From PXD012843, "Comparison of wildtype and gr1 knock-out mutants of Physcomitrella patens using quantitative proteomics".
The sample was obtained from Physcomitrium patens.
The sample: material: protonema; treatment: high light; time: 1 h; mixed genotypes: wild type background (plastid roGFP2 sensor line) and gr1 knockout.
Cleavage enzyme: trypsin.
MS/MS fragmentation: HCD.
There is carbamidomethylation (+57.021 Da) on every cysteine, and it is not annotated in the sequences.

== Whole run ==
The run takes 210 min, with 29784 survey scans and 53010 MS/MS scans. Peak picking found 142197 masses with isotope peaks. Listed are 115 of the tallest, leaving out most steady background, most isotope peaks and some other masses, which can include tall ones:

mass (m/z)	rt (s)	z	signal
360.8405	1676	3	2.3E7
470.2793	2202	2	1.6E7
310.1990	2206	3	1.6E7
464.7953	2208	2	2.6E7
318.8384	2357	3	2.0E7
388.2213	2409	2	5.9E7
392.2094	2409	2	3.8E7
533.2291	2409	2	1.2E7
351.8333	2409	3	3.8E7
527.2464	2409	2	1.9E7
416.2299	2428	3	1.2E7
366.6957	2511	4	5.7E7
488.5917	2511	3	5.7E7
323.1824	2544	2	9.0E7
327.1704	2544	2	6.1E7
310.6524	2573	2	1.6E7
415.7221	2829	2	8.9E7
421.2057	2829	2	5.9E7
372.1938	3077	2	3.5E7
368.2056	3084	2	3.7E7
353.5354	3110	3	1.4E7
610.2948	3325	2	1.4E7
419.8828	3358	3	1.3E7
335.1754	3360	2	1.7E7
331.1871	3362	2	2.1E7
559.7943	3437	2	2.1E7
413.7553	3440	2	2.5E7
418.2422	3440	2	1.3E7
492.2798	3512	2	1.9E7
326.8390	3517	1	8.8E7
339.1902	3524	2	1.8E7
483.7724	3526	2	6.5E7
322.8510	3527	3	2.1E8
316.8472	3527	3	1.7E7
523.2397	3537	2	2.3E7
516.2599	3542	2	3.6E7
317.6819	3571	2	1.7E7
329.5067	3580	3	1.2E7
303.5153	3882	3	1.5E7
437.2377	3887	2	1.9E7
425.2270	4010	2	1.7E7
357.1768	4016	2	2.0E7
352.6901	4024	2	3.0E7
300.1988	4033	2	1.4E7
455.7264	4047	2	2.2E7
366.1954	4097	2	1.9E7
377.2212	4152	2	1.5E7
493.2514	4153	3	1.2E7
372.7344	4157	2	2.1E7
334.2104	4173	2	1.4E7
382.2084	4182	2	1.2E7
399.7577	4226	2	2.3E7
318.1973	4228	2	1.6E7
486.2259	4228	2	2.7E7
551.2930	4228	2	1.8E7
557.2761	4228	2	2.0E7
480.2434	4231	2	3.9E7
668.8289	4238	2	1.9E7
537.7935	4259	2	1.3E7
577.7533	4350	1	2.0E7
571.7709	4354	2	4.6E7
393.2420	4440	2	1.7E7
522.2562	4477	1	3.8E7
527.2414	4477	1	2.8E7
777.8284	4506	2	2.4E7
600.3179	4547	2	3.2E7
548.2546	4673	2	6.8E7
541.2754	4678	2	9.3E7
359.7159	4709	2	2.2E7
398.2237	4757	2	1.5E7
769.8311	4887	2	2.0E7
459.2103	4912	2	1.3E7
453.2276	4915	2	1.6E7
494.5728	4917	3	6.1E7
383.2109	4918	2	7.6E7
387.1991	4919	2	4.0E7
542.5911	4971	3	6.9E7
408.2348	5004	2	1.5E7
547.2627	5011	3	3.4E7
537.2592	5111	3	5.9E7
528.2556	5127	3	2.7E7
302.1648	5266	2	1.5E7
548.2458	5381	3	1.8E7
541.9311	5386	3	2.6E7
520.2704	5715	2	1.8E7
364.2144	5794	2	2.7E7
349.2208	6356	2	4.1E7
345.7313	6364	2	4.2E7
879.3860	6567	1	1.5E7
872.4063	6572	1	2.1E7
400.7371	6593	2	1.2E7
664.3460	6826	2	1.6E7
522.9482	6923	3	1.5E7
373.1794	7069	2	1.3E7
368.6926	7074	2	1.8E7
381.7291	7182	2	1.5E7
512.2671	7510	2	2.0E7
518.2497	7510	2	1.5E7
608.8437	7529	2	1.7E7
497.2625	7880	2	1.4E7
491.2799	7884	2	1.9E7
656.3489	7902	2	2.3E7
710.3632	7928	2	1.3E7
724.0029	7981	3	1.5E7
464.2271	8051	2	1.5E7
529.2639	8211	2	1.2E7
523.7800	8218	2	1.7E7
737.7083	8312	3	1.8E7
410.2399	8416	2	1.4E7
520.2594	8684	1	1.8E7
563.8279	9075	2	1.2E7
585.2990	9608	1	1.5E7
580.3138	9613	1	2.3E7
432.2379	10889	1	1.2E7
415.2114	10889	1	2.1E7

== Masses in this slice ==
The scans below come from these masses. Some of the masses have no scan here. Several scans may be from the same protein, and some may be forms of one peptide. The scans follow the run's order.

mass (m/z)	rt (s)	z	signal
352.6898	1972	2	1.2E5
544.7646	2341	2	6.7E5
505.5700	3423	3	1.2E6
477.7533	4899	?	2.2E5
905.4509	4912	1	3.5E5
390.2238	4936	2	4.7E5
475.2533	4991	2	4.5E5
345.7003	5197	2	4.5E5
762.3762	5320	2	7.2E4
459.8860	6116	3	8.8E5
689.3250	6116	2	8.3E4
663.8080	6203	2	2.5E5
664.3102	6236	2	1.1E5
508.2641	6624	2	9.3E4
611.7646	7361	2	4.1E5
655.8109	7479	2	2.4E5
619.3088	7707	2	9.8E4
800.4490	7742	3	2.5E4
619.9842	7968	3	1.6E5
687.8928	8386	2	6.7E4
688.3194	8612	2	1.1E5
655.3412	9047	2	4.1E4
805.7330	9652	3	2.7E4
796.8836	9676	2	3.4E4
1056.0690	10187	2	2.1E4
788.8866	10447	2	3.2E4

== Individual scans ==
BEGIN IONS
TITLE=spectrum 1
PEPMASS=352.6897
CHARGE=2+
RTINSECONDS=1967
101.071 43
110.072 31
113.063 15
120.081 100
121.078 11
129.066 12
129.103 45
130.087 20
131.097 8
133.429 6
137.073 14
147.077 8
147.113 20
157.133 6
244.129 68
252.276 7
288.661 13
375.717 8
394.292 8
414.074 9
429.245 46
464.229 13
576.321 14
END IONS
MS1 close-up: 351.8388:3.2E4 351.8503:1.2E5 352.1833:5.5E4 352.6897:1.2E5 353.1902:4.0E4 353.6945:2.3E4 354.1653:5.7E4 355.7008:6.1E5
ID: GAFGKPQ [fairly confident]
Protein: Ribosomal protein L10e/L16 domain-containing protein (LOC112292063, A9TWJ0)
Peak labels:
y1 147.077
y2 244.129
y4 429.245
y5 576.321
y5^2 288.661
b2 129.066
a2 101.071
F immonium 120.081

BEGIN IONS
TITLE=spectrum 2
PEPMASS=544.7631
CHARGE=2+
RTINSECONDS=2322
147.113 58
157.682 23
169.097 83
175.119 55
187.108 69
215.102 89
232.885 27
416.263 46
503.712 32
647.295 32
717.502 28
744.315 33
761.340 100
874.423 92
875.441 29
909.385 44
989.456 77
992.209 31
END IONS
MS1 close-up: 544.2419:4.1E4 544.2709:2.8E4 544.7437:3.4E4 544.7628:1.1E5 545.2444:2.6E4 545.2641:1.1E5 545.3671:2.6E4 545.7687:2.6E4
ID: VDINNEEQK [fairly confident]
Protein: Uncharacterized protein (LOC112273872, A0A7I4C500)
Peak labels:
y1 147.113
y5 647.295
y6 761.340
y7 874.423
y8 989.456
b2 215.102
y6-NH3 744.315
a2 187.108

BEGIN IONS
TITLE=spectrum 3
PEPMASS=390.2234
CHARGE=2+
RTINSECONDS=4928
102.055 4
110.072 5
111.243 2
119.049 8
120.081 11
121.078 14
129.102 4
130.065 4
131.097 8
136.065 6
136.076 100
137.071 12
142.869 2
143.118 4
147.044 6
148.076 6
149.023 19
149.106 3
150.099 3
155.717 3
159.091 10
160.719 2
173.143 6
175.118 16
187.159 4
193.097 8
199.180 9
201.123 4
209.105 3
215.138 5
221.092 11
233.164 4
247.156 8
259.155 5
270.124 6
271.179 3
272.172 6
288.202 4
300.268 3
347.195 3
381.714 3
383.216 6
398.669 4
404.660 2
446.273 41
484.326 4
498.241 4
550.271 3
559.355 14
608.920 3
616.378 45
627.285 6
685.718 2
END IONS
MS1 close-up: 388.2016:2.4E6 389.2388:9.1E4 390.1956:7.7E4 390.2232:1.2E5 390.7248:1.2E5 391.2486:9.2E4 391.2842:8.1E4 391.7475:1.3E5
ID: YGIGTLR [confident]
Protein: assimilatory sulfite reductase (ferredoxin) (LOC112281345, A0A2K1KLS5)
Peak labels:
y1 175.118
y2 288.202
y4 446.273
y5 559.355
y6 616.378
b2 221.092
y2-NH3 271.179
a2 193.097
parent-NH3^2 381.714
int TL 215.138
Y immonium 136.076

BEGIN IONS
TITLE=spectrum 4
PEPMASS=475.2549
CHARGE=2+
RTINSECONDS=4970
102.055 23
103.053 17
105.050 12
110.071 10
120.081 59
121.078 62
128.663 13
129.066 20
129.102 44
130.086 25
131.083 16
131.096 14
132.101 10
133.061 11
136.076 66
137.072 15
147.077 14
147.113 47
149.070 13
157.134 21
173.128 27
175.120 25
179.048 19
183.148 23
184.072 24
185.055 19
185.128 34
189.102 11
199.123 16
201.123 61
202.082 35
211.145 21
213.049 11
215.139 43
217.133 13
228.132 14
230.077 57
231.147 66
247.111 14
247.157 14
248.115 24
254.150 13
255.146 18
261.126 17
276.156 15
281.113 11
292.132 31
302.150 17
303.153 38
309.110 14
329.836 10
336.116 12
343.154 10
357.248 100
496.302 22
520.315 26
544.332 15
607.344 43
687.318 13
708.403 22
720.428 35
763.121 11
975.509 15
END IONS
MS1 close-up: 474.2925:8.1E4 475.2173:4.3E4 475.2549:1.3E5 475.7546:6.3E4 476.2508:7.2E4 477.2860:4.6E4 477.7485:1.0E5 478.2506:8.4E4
ID: NDISYPIK [confident]
Protein: Alpha-1,4 glucan phosphorylase (LOC112283391, A9TAP8)
Peak labels:
y1 147.113
y3 357.248
y4 520.315
y5 607.344
y6 720.428
b2 230.077
y1-H2O 129.102
y1-NH3 130.086
b2-NH3 213.049
a2 202.082
Y immonium 136.076

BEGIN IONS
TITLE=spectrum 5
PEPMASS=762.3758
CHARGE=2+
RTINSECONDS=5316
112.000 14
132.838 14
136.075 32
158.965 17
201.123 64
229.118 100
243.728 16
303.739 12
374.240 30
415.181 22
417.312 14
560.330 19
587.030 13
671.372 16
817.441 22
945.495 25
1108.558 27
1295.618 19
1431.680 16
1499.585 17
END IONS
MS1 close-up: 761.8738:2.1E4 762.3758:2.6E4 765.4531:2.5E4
ID: VEADYQEQSVNLK as its M+1 isotope [confident]
Protein: Calcyclin-binding protein (LOC112281930, A0A7I4DH69)
Peak labels:
y3 374.240
y5 560.330
y7 817.441
y8 945.495
y9 1108.558
b2 229.118
b4 415.181
y6-NH3 671.372
a2 201.123
Y immonium 136.075

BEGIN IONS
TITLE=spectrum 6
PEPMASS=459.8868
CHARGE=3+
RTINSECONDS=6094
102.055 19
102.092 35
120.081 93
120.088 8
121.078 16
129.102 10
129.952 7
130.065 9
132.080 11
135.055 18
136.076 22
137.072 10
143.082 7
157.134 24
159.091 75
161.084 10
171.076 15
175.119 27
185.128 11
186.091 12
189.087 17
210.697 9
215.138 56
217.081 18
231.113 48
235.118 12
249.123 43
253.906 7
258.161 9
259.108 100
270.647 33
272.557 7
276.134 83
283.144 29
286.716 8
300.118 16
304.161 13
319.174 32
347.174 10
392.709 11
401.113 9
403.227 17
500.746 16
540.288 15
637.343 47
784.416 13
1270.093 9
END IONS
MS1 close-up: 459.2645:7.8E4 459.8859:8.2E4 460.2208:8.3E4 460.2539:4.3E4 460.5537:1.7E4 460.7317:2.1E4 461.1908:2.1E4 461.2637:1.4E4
ID: EFTSEFPHVER [confident]
Protein: Uncharacterized protein (LOC112273872, A0A7I4C500)
Peak labels:
y1 175.119
y2 304.161
y3 403.227
y4 540.288
y4^2 270.647
y5 637.343
y5^2 319.174
y6 784.416
y6^2 392.709
y8^2 500.746
b2-H2O 259.108
a1 102.055
a2 249.123
int TS-H2O 171.076
int TS 189.087
int SE 217.081
int PH 235.118
F immonium 120.081

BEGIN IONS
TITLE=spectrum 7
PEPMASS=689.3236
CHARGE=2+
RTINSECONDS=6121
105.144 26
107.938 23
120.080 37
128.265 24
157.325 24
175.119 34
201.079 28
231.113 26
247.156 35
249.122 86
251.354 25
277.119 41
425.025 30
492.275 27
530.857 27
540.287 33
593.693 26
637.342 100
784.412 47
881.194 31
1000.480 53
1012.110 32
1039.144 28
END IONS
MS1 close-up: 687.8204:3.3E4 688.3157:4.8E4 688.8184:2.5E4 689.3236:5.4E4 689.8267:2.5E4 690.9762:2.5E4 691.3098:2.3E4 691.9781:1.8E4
The same neutral mass as scan 6, at another charge and at about the same time. Recurring here: that scan's y1, y4, y5 and y6.
ID: EFTSEFPHVER [confident]
Protein: Uncharacterized protein (LOC112273872, A0A7I4C500)
Peak labels:
y1 175.119
y4 540.287
y5 637.342
y6 784.412
y8 1000.480
b2 277.119
a2 249.122
F immonium 120.080

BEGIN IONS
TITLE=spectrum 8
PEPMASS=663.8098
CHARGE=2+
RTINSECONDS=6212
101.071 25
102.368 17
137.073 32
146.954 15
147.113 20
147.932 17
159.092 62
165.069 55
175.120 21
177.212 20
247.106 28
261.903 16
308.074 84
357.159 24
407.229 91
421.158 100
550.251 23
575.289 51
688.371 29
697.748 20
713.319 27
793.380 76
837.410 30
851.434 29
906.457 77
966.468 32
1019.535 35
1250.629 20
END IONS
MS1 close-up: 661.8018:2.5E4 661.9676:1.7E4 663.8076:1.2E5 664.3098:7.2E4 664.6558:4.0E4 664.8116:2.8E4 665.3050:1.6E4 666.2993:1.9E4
ID: M[Oxidation]CILGEEAPYK [confident]
Protein: Uncharacterized protein (LOC112273872, A0A7I4C500)
Peak labels:
y1 147.113
y3 407.229
y7 793.380
y8 906.457
y9 1019.535
b2 308.074
b3 421.158
b3-CH4SO 357.159

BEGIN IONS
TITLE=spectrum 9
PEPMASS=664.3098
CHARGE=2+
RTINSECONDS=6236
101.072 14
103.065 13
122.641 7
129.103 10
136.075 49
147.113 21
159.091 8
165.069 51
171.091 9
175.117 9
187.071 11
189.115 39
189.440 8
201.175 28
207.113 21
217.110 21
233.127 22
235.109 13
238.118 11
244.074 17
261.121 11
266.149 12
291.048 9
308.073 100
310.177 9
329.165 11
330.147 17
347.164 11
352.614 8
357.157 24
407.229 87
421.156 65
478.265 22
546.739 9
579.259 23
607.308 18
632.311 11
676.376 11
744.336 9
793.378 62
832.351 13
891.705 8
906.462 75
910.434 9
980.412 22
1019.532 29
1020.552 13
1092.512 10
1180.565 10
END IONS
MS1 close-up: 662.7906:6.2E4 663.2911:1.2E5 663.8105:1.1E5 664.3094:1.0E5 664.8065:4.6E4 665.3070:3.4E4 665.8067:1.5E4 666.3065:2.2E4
ID: M[Oxidation]CILGEEAPYK as its M+1 isotope [confident]
Protein: Uncharacterized protein (LOC112273872, A0A7I4C500)
Peak labels:
y1 147.113
y2 310.177
y3 407.229
y4 478.265
y5 607.308
y7 793.378
y8 906.462
y9 1019.532
b2 308.073
b3 421.156
y1-H2O 129.103
b2-CH4SO 244.074
b3-CH4SO 357.157
int GE 187.071
int PY-CO 233.127
int PY 261.121
Y immonium 136.075

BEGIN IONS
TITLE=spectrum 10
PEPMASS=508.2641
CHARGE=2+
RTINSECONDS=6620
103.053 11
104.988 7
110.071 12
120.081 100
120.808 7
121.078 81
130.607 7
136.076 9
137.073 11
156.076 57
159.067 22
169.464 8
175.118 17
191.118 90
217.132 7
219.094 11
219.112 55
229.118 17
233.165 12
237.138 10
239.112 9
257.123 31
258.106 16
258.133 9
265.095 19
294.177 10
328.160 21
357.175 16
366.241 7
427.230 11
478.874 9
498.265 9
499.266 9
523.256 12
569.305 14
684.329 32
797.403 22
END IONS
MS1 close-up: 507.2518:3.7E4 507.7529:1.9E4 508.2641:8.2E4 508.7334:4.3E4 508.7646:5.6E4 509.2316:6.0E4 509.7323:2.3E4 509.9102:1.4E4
ID: AFIDAAVATH [confident]
Protein: Ribosomal protein L10e/L16 domain-containing protein (LOC112292063, A9TWJ0)
Peak labels:
y1 156.076
y2 257.123
y3 328.160
y4 427.230
y5 498.265
y6 569.305
y7 684.329
y8 797.403
b2 219.112
y2-H2O 239.112
a2 191.118
int ID 229.118
int DAA 258.106
int DAAV 357.175
H immonium 110.071
F immonium 120.081

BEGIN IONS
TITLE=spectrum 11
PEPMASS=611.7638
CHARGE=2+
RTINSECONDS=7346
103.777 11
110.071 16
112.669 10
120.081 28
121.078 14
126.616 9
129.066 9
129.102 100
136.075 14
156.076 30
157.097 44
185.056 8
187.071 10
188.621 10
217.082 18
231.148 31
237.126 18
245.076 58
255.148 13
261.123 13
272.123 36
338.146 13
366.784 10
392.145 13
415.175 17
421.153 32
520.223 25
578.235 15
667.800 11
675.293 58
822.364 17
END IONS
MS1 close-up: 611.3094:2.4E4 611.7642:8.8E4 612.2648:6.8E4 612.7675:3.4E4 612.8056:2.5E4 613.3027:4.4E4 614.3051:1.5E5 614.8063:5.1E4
ID: GVDEFPYCVH [confident]
Protein: Ribosomal protein L10e/L16 domain-containing protein (LOC112292063, A9TWJ0)
Peak labels:
y1 156.076
y2 255.148
y3 415.175
y4 578.235
y5 675.293
y5^2 338.146
y6 822.364
b2 157.097
b3 272.123
a2 129.102
int DE-CO 217.082
int DE 245.076
int PY 261.123
int DEF 392.145
int PYC 421.153
int PYCV 520.223
H immonium 110.071
F immonium 120.081
Y immonium 136.075

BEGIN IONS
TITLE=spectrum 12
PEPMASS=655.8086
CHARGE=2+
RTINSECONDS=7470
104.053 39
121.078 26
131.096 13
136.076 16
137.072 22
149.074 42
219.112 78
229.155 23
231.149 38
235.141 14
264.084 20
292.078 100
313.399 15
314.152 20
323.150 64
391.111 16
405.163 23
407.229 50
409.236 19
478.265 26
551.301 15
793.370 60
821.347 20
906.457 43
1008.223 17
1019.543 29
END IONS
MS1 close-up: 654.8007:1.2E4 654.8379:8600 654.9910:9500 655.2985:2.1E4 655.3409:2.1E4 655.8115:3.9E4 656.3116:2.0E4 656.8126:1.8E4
Against scan 8, this peptide measures about 16.00 Da lighter. Shared peaks include that scan's y3, y7, y8 and y9. Shifted by that mass: that scan's b2 to 292.078, b3 to 405.163.
ID: MCILGEEAPYK [confident]
Protein: Uncharacterized protein (LOC112273872, A0A7I4C500)
Peak labels:
y3 407.229
y4 478.265
y7 793.370
y8 906.457
y9 1019.543
b2 292.078
b3 405.163
a2 264.084
M immonium 104.053
Y immonium 136.076

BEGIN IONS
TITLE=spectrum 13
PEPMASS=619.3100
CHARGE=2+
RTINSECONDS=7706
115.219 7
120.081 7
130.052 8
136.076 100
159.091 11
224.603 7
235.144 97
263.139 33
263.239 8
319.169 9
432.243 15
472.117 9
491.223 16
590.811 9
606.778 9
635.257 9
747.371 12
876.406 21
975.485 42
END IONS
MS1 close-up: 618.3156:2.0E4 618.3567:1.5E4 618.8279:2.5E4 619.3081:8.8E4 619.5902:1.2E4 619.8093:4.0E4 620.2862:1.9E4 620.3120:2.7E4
ID: YVVEEWGIDK [fairly confident]
Protein: assimilatory sulfite reductase (ferredoxin) (LOC112281345, A0A2K1KLS5)
Peak labels:
y4 432.243
y6 747.371
y7 876.406
y8 975.485
b2 263.139
a2 235.144
Y immonium 136.076
W immonium 159.091

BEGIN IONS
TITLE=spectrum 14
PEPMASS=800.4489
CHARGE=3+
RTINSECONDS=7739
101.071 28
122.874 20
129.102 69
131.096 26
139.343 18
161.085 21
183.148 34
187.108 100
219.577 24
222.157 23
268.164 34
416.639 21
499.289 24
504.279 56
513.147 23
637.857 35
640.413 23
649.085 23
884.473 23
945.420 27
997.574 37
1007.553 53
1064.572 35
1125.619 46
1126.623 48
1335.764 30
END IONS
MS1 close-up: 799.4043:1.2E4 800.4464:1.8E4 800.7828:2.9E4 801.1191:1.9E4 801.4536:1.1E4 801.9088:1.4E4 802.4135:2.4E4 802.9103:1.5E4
ID: KIIGEVSQAAQPLGPPLAQDAKPA [fairly confident]
Protein: Uncharacterized protein (LOC112273872, A0A7I4C500)
Peak labels:
y2 187.108
y10 1007.553
y10^2 504.279
y11 1064.572
y13^2 637.857
b10 997.574
b10^2 499.289
b11 1125.619
b13 1335.764
int PLG 268.164
Q immonium 101.071
b11+i 1126.623

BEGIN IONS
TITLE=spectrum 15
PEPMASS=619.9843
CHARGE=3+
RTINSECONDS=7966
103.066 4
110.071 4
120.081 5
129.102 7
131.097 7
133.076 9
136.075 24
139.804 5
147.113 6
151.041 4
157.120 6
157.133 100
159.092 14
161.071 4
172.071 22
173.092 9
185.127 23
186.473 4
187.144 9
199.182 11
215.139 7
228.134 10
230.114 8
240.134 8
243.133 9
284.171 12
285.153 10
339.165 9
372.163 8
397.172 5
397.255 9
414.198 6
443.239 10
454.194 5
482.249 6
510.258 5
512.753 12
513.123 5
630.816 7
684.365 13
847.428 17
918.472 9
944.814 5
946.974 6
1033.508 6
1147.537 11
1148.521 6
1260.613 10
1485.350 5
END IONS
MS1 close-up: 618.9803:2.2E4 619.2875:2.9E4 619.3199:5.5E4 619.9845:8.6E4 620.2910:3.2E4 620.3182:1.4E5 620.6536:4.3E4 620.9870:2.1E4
ID: AIGNLELNDAYSEALHK [confident]
Protein: Alpha-1,4 glucan phosphorylase (LOC112283391, A9TAP8)
Peak labels:
y1 147.113
y2 284.171
y3 397.255
y6 684.365
y7 847.428
y8 918.472
y9 1033.508
y10 1147.537
y11 1260.613
y11^2 630.816
b2 185.127
y1-H2O 129.102
b4-NH3 339.165
a2 157.133
int GN 172.071
int LE-CO 215.139
int NL 228.134
int LE 243.133
int IGN 285.153
int GNLE 414.198
H immonium 110.071
Y immonium 136.075

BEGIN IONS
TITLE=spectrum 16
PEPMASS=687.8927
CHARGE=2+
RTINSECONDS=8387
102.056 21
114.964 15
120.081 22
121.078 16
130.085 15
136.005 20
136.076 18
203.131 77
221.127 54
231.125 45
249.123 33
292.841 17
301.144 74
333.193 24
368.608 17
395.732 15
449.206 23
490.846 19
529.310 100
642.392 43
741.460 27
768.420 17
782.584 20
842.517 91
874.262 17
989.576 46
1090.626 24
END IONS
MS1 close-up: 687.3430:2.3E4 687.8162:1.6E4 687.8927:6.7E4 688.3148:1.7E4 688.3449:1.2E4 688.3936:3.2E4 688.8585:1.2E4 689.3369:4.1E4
ID: VANTFTVIPISGR [confident]
Protein: High-affinity nitrate transporter (Nar2;2, Q4LEX2)
Peak labels:
y5 529.310
y6 642.392
y7 741.460
y8 842.517
y9 989.576
y10 1090.626
F immonium 120.081

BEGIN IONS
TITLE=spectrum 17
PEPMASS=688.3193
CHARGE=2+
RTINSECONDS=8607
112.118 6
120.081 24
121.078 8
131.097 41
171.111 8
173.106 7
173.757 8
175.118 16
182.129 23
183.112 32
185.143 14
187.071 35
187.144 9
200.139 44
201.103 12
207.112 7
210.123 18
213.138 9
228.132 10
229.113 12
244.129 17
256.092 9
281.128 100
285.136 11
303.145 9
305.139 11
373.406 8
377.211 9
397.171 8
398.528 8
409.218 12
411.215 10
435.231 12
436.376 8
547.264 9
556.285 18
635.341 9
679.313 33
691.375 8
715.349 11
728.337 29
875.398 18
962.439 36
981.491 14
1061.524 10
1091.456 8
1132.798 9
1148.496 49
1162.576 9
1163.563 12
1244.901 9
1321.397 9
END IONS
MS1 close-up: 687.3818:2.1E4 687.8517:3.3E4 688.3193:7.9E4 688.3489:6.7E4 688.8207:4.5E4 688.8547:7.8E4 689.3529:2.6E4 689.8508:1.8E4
ID: QVGESFGDFSFR [confident]
Protein: assimilatory sulfite reductase (ferredoxin) (LOC112281345, A0A2K1KLS5)
Peak labels:
y1 175.118
y3 409.218
y4 556.285
y6 728.337
y7 875.398
y8 962.439
y10 1148.496
b2 228.132
b2-H2O 210.123
b4-NH3 397.171
a2 200.139
parent-H2O^2 679.313
F immonium 120.081

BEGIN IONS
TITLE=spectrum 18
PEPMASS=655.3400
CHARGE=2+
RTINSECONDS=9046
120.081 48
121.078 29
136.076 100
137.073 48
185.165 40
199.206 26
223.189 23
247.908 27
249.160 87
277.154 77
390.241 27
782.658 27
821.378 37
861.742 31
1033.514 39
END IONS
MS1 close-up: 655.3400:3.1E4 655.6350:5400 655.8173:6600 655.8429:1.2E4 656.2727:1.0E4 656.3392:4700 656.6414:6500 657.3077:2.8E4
ID: LYLVMDELADK [leaning]
Protein: assimilatory sulfite reductase (ferredoxin) (LOC112281345, A0A2K1KLS5), if the peptide is right
Peak labels:
y7 821.378
y9 1033.514
b2 277.154
b3 390.241
a2 249.160
Y immonium 136.076

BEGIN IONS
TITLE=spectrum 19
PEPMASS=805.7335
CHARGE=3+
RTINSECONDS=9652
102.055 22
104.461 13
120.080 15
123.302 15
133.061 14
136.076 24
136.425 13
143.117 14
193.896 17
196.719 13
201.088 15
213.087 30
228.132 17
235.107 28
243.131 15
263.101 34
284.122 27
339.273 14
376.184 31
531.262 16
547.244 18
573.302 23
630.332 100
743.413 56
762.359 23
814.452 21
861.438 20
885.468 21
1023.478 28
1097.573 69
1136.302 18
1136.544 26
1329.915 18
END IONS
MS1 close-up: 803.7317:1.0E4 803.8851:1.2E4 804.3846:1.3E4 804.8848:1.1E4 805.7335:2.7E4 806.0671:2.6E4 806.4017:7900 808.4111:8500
ID: LGYDLEAVAEQEPDAALGNGGLGR [fairly confident]
Protein: Alpha-1,4 glucan phosphorylase (LOC112283391, A9TAP8)
Peak labels:
y6 573.302
y7 630.332
y8 743.413
y9 814.452
y12 1097.573
b7 762.359
b8 861.438
a2 143.117
int EA 201.088
int PD 213.087
int GGL 228.132
int PDA 284.122
E immonium 102.055
Y immonium 136.076

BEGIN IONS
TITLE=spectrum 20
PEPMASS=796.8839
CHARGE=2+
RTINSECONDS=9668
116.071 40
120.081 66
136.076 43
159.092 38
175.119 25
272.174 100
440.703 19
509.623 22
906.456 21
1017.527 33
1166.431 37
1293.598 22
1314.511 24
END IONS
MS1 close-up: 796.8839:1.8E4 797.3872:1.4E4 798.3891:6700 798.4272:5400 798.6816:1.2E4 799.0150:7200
ID: WLEM[Oxidation]GYPWEIPR [fairly confident]
Protein: Alpha-1,4 glucan phosphorylase (LOC112283391, A9TAP8)
Peak labels:
y1 175.119
y2 272.174
y8 1017.527
y10 1293.598
Y immonium 136.076
W immonium 159.092

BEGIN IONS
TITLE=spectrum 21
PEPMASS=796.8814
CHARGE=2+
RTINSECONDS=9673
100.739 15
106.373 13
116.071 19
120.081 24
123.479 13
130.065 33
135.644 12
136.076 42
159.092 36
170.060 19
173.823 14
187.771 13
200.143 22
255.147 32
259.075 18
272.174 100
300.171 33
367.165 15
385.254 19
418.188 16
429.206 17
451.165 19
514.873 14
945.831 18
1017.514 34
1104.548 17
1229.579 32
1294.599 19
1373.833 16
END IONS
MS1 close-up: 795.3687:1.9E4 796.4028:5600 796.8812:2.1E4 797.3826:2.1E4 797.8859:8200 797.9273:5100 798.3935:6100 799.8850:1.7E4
ID: WLEM[Oxidation]GYPWEIPR [fairly confident]
Protein: Alpha-1,4 glucan phosphorylase (LOC112283391, A9TAP8)
Peak labels:
y2 272.174
y3 385.254
y8 1017.514
b2 300.171
b3 429.206
y2-NH3 255.147
Y immonium 136.076
W immonium 159.092

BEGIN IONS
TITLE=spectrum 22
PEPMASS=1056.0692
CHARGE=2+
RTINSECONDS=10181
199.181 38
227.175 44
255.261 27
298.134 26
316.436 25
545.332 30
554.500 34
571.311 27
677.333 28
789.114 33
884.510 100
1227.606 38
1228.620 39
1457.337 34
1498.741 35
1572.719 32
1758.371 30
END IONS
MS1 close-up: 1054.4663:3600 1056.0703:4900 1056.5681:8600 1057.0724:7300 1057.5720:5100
ID: LITDVAATVNNDPEIGDLLK [tentative]
Protein: Alpha-1,4 glucan phosphorylase (LOC112283391, A9TAP8), if the peptide is right
Peak labels:
y5 545.332
b2 227.175
b9 884.510
b12 1227.606
a2 199.181
b12+i 1228.620

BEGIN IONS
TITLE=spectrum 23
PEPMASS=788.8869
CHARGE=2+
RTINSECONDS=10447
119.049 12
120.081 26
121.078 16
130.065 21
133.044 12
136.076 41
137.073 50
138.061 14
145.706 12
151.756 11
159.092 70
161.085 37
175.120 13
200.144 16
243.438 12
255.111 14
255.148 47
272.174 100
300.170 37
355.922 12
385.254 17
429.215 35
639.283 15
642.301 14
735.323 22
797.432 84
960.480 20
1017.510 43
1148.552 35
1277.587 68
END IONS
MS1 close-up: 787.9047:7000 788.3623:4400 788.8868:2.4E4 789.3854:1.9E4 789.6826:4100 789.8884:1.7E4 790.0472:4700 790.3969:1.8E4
Against scan 21, the neutral mass is about 15.99 Da lighter. Shared peaks include that scan's b2, b3, y2, y3 and y8.
ID: WLEMGYPWEIPR [confident]
Protein: Alpha-1,4 glucan phosphorylase (LOC112283391, A9TAP8)
Peak labels:
y1 175.120
y2 272.174
y3 385.254
y6 797.432
y7 960.480
y8 1017.510
y9 1148.552
y10 1277.587
b2 300.170
b3 429.215
y2-NH3 255.148
Y immonium 136.076
W immonium 159.092

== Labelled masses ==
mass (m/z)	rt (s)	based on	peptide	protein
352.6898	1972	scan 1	GAFGKPQ	Ribosomal protein L10e/L16 domain-containing protein (A9TWJ0)
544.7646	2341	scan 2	VDINNEEQK	Uncharacterized protein (A0A7I4C500)
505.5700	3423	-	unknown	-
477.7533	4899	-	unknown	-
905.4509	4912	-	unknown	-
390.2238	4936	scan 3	YGIGTLR	assimilatory sulfite reductase (ferredoxin) (A0A2K1KLS5)
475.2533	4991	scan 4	NDISYPIK	Alpha-1,4 glucan phosphorylase (A9TAP8)
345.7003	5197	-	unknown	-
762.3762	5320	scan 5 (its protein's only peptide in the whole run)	VEADYQEQSVNLK as its M+1 isotope	Calcyclin-binding protein (A0A7I4DH69) (rests on one peptide)
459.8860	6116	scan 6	EFTSEFPHVER	Uncharacterized protein (A0A7I4C500)
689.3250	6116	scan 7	EFTSEFPHVER	Uncharacterized protein (A0A7I4C500)
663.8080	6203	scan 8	M[Oxidation]CILGEEAPYK	Uncharacterized protein (A0A7I4C500)
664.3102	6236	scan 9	M[Oxidation]CILGEEAPYK as its M+1 isotope	Uncharacterized protein (A0A7I4C500)
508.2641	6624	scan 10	AFIDAAVATH	Ribosomal protein L10e/L16 domain-containing protein (A9TWJ0)
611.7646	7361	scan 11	GVDEFPYCVH	Ribosomal protein L10e/L16 domain-containing protein (A9TWJ0)
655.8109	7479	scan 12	MCILGEEAPYK	Uncharacterized protein (A0A7I4C500)
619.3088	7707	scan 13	YVVEEWGIDK	assimilatory sulfite reductase (ferredoxin) (A0A2K1KLS5)
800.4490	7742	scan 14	KIIGEVSQAAQPLGPPLAQDAKPA	Uncharacterized protein (A0A7I4C500)
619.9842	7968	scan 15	AIGNLELNDAYSEALHK	Alpha-1,4 glucan phosphorylase (A9TAP8)
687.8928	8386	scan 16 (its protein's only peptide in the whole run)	VANTFTVIPISGR	Nar2;2 (rests on one peptide)
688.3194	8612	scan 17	QVGESFGDFSFR	assimilatory sulfite reductase (ferredoxin) (A0A2K1KLS5)
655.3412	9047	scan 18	LYLVMDELADK (uncertain)	assimilatory sulfite reductase (ferredoxin) (A0A2K1KLS5), if the peptide is right
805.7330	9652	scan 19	LGYDLEAVAEQEPDAALGNGGLGR	Alpha-1,4 glucan phosphorylase (A9TAP8)
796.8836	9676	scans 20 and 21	WLEM[Oxidation]GYPWEIPR	Alpha-1,4 glucan phosphorylase (A9TAP8)
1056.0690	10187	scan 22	LITDVAATVNNDPEIGDLLK (uncertain)	Alpha-1,4 glucan phosphorylase (A9TAP8), if the peptide is right
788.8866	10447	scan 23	WLEMGYPWEIPR	Alpha-1,4 glucan phosphorylase (A9TAP8)

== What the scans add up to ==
- Scans 1, 10 and 11: 3 peptides of Ribosomal protein L10e/L16 domain-containing protein (LOC112292063, A9TWJ0). These scans cover residues 42-51, 117-123 and 214-223 of its 223 residues.
- Scans 2, 6, 7, 8, 9, 12 and 14: 4 peptides of Uncharacterized protein (LOC112273872, A0A7I4C500). These scans cover residues 179-189, 202-225, 358-368 and 399-407 of its 432 residues.
- Scans 3, 13 and 17: 3 peptides of assimilatory sulfite reductase (ferredoxin) (LOC112281345, A0A2K1KLS5). These scans cover residues 146-152, 369-378 and 602-613 of its 676 residues. Scan 18 may belong here too.
- Scans 4, 15, 19, 20, 21 and 23: 4 peptides of Alpha-1,4 glucan phosphorylase (LOC112283391, A9TAP8). These scans cover residues 177-217 and 261-280 of its 975 residues. Scan 22 may belong here too.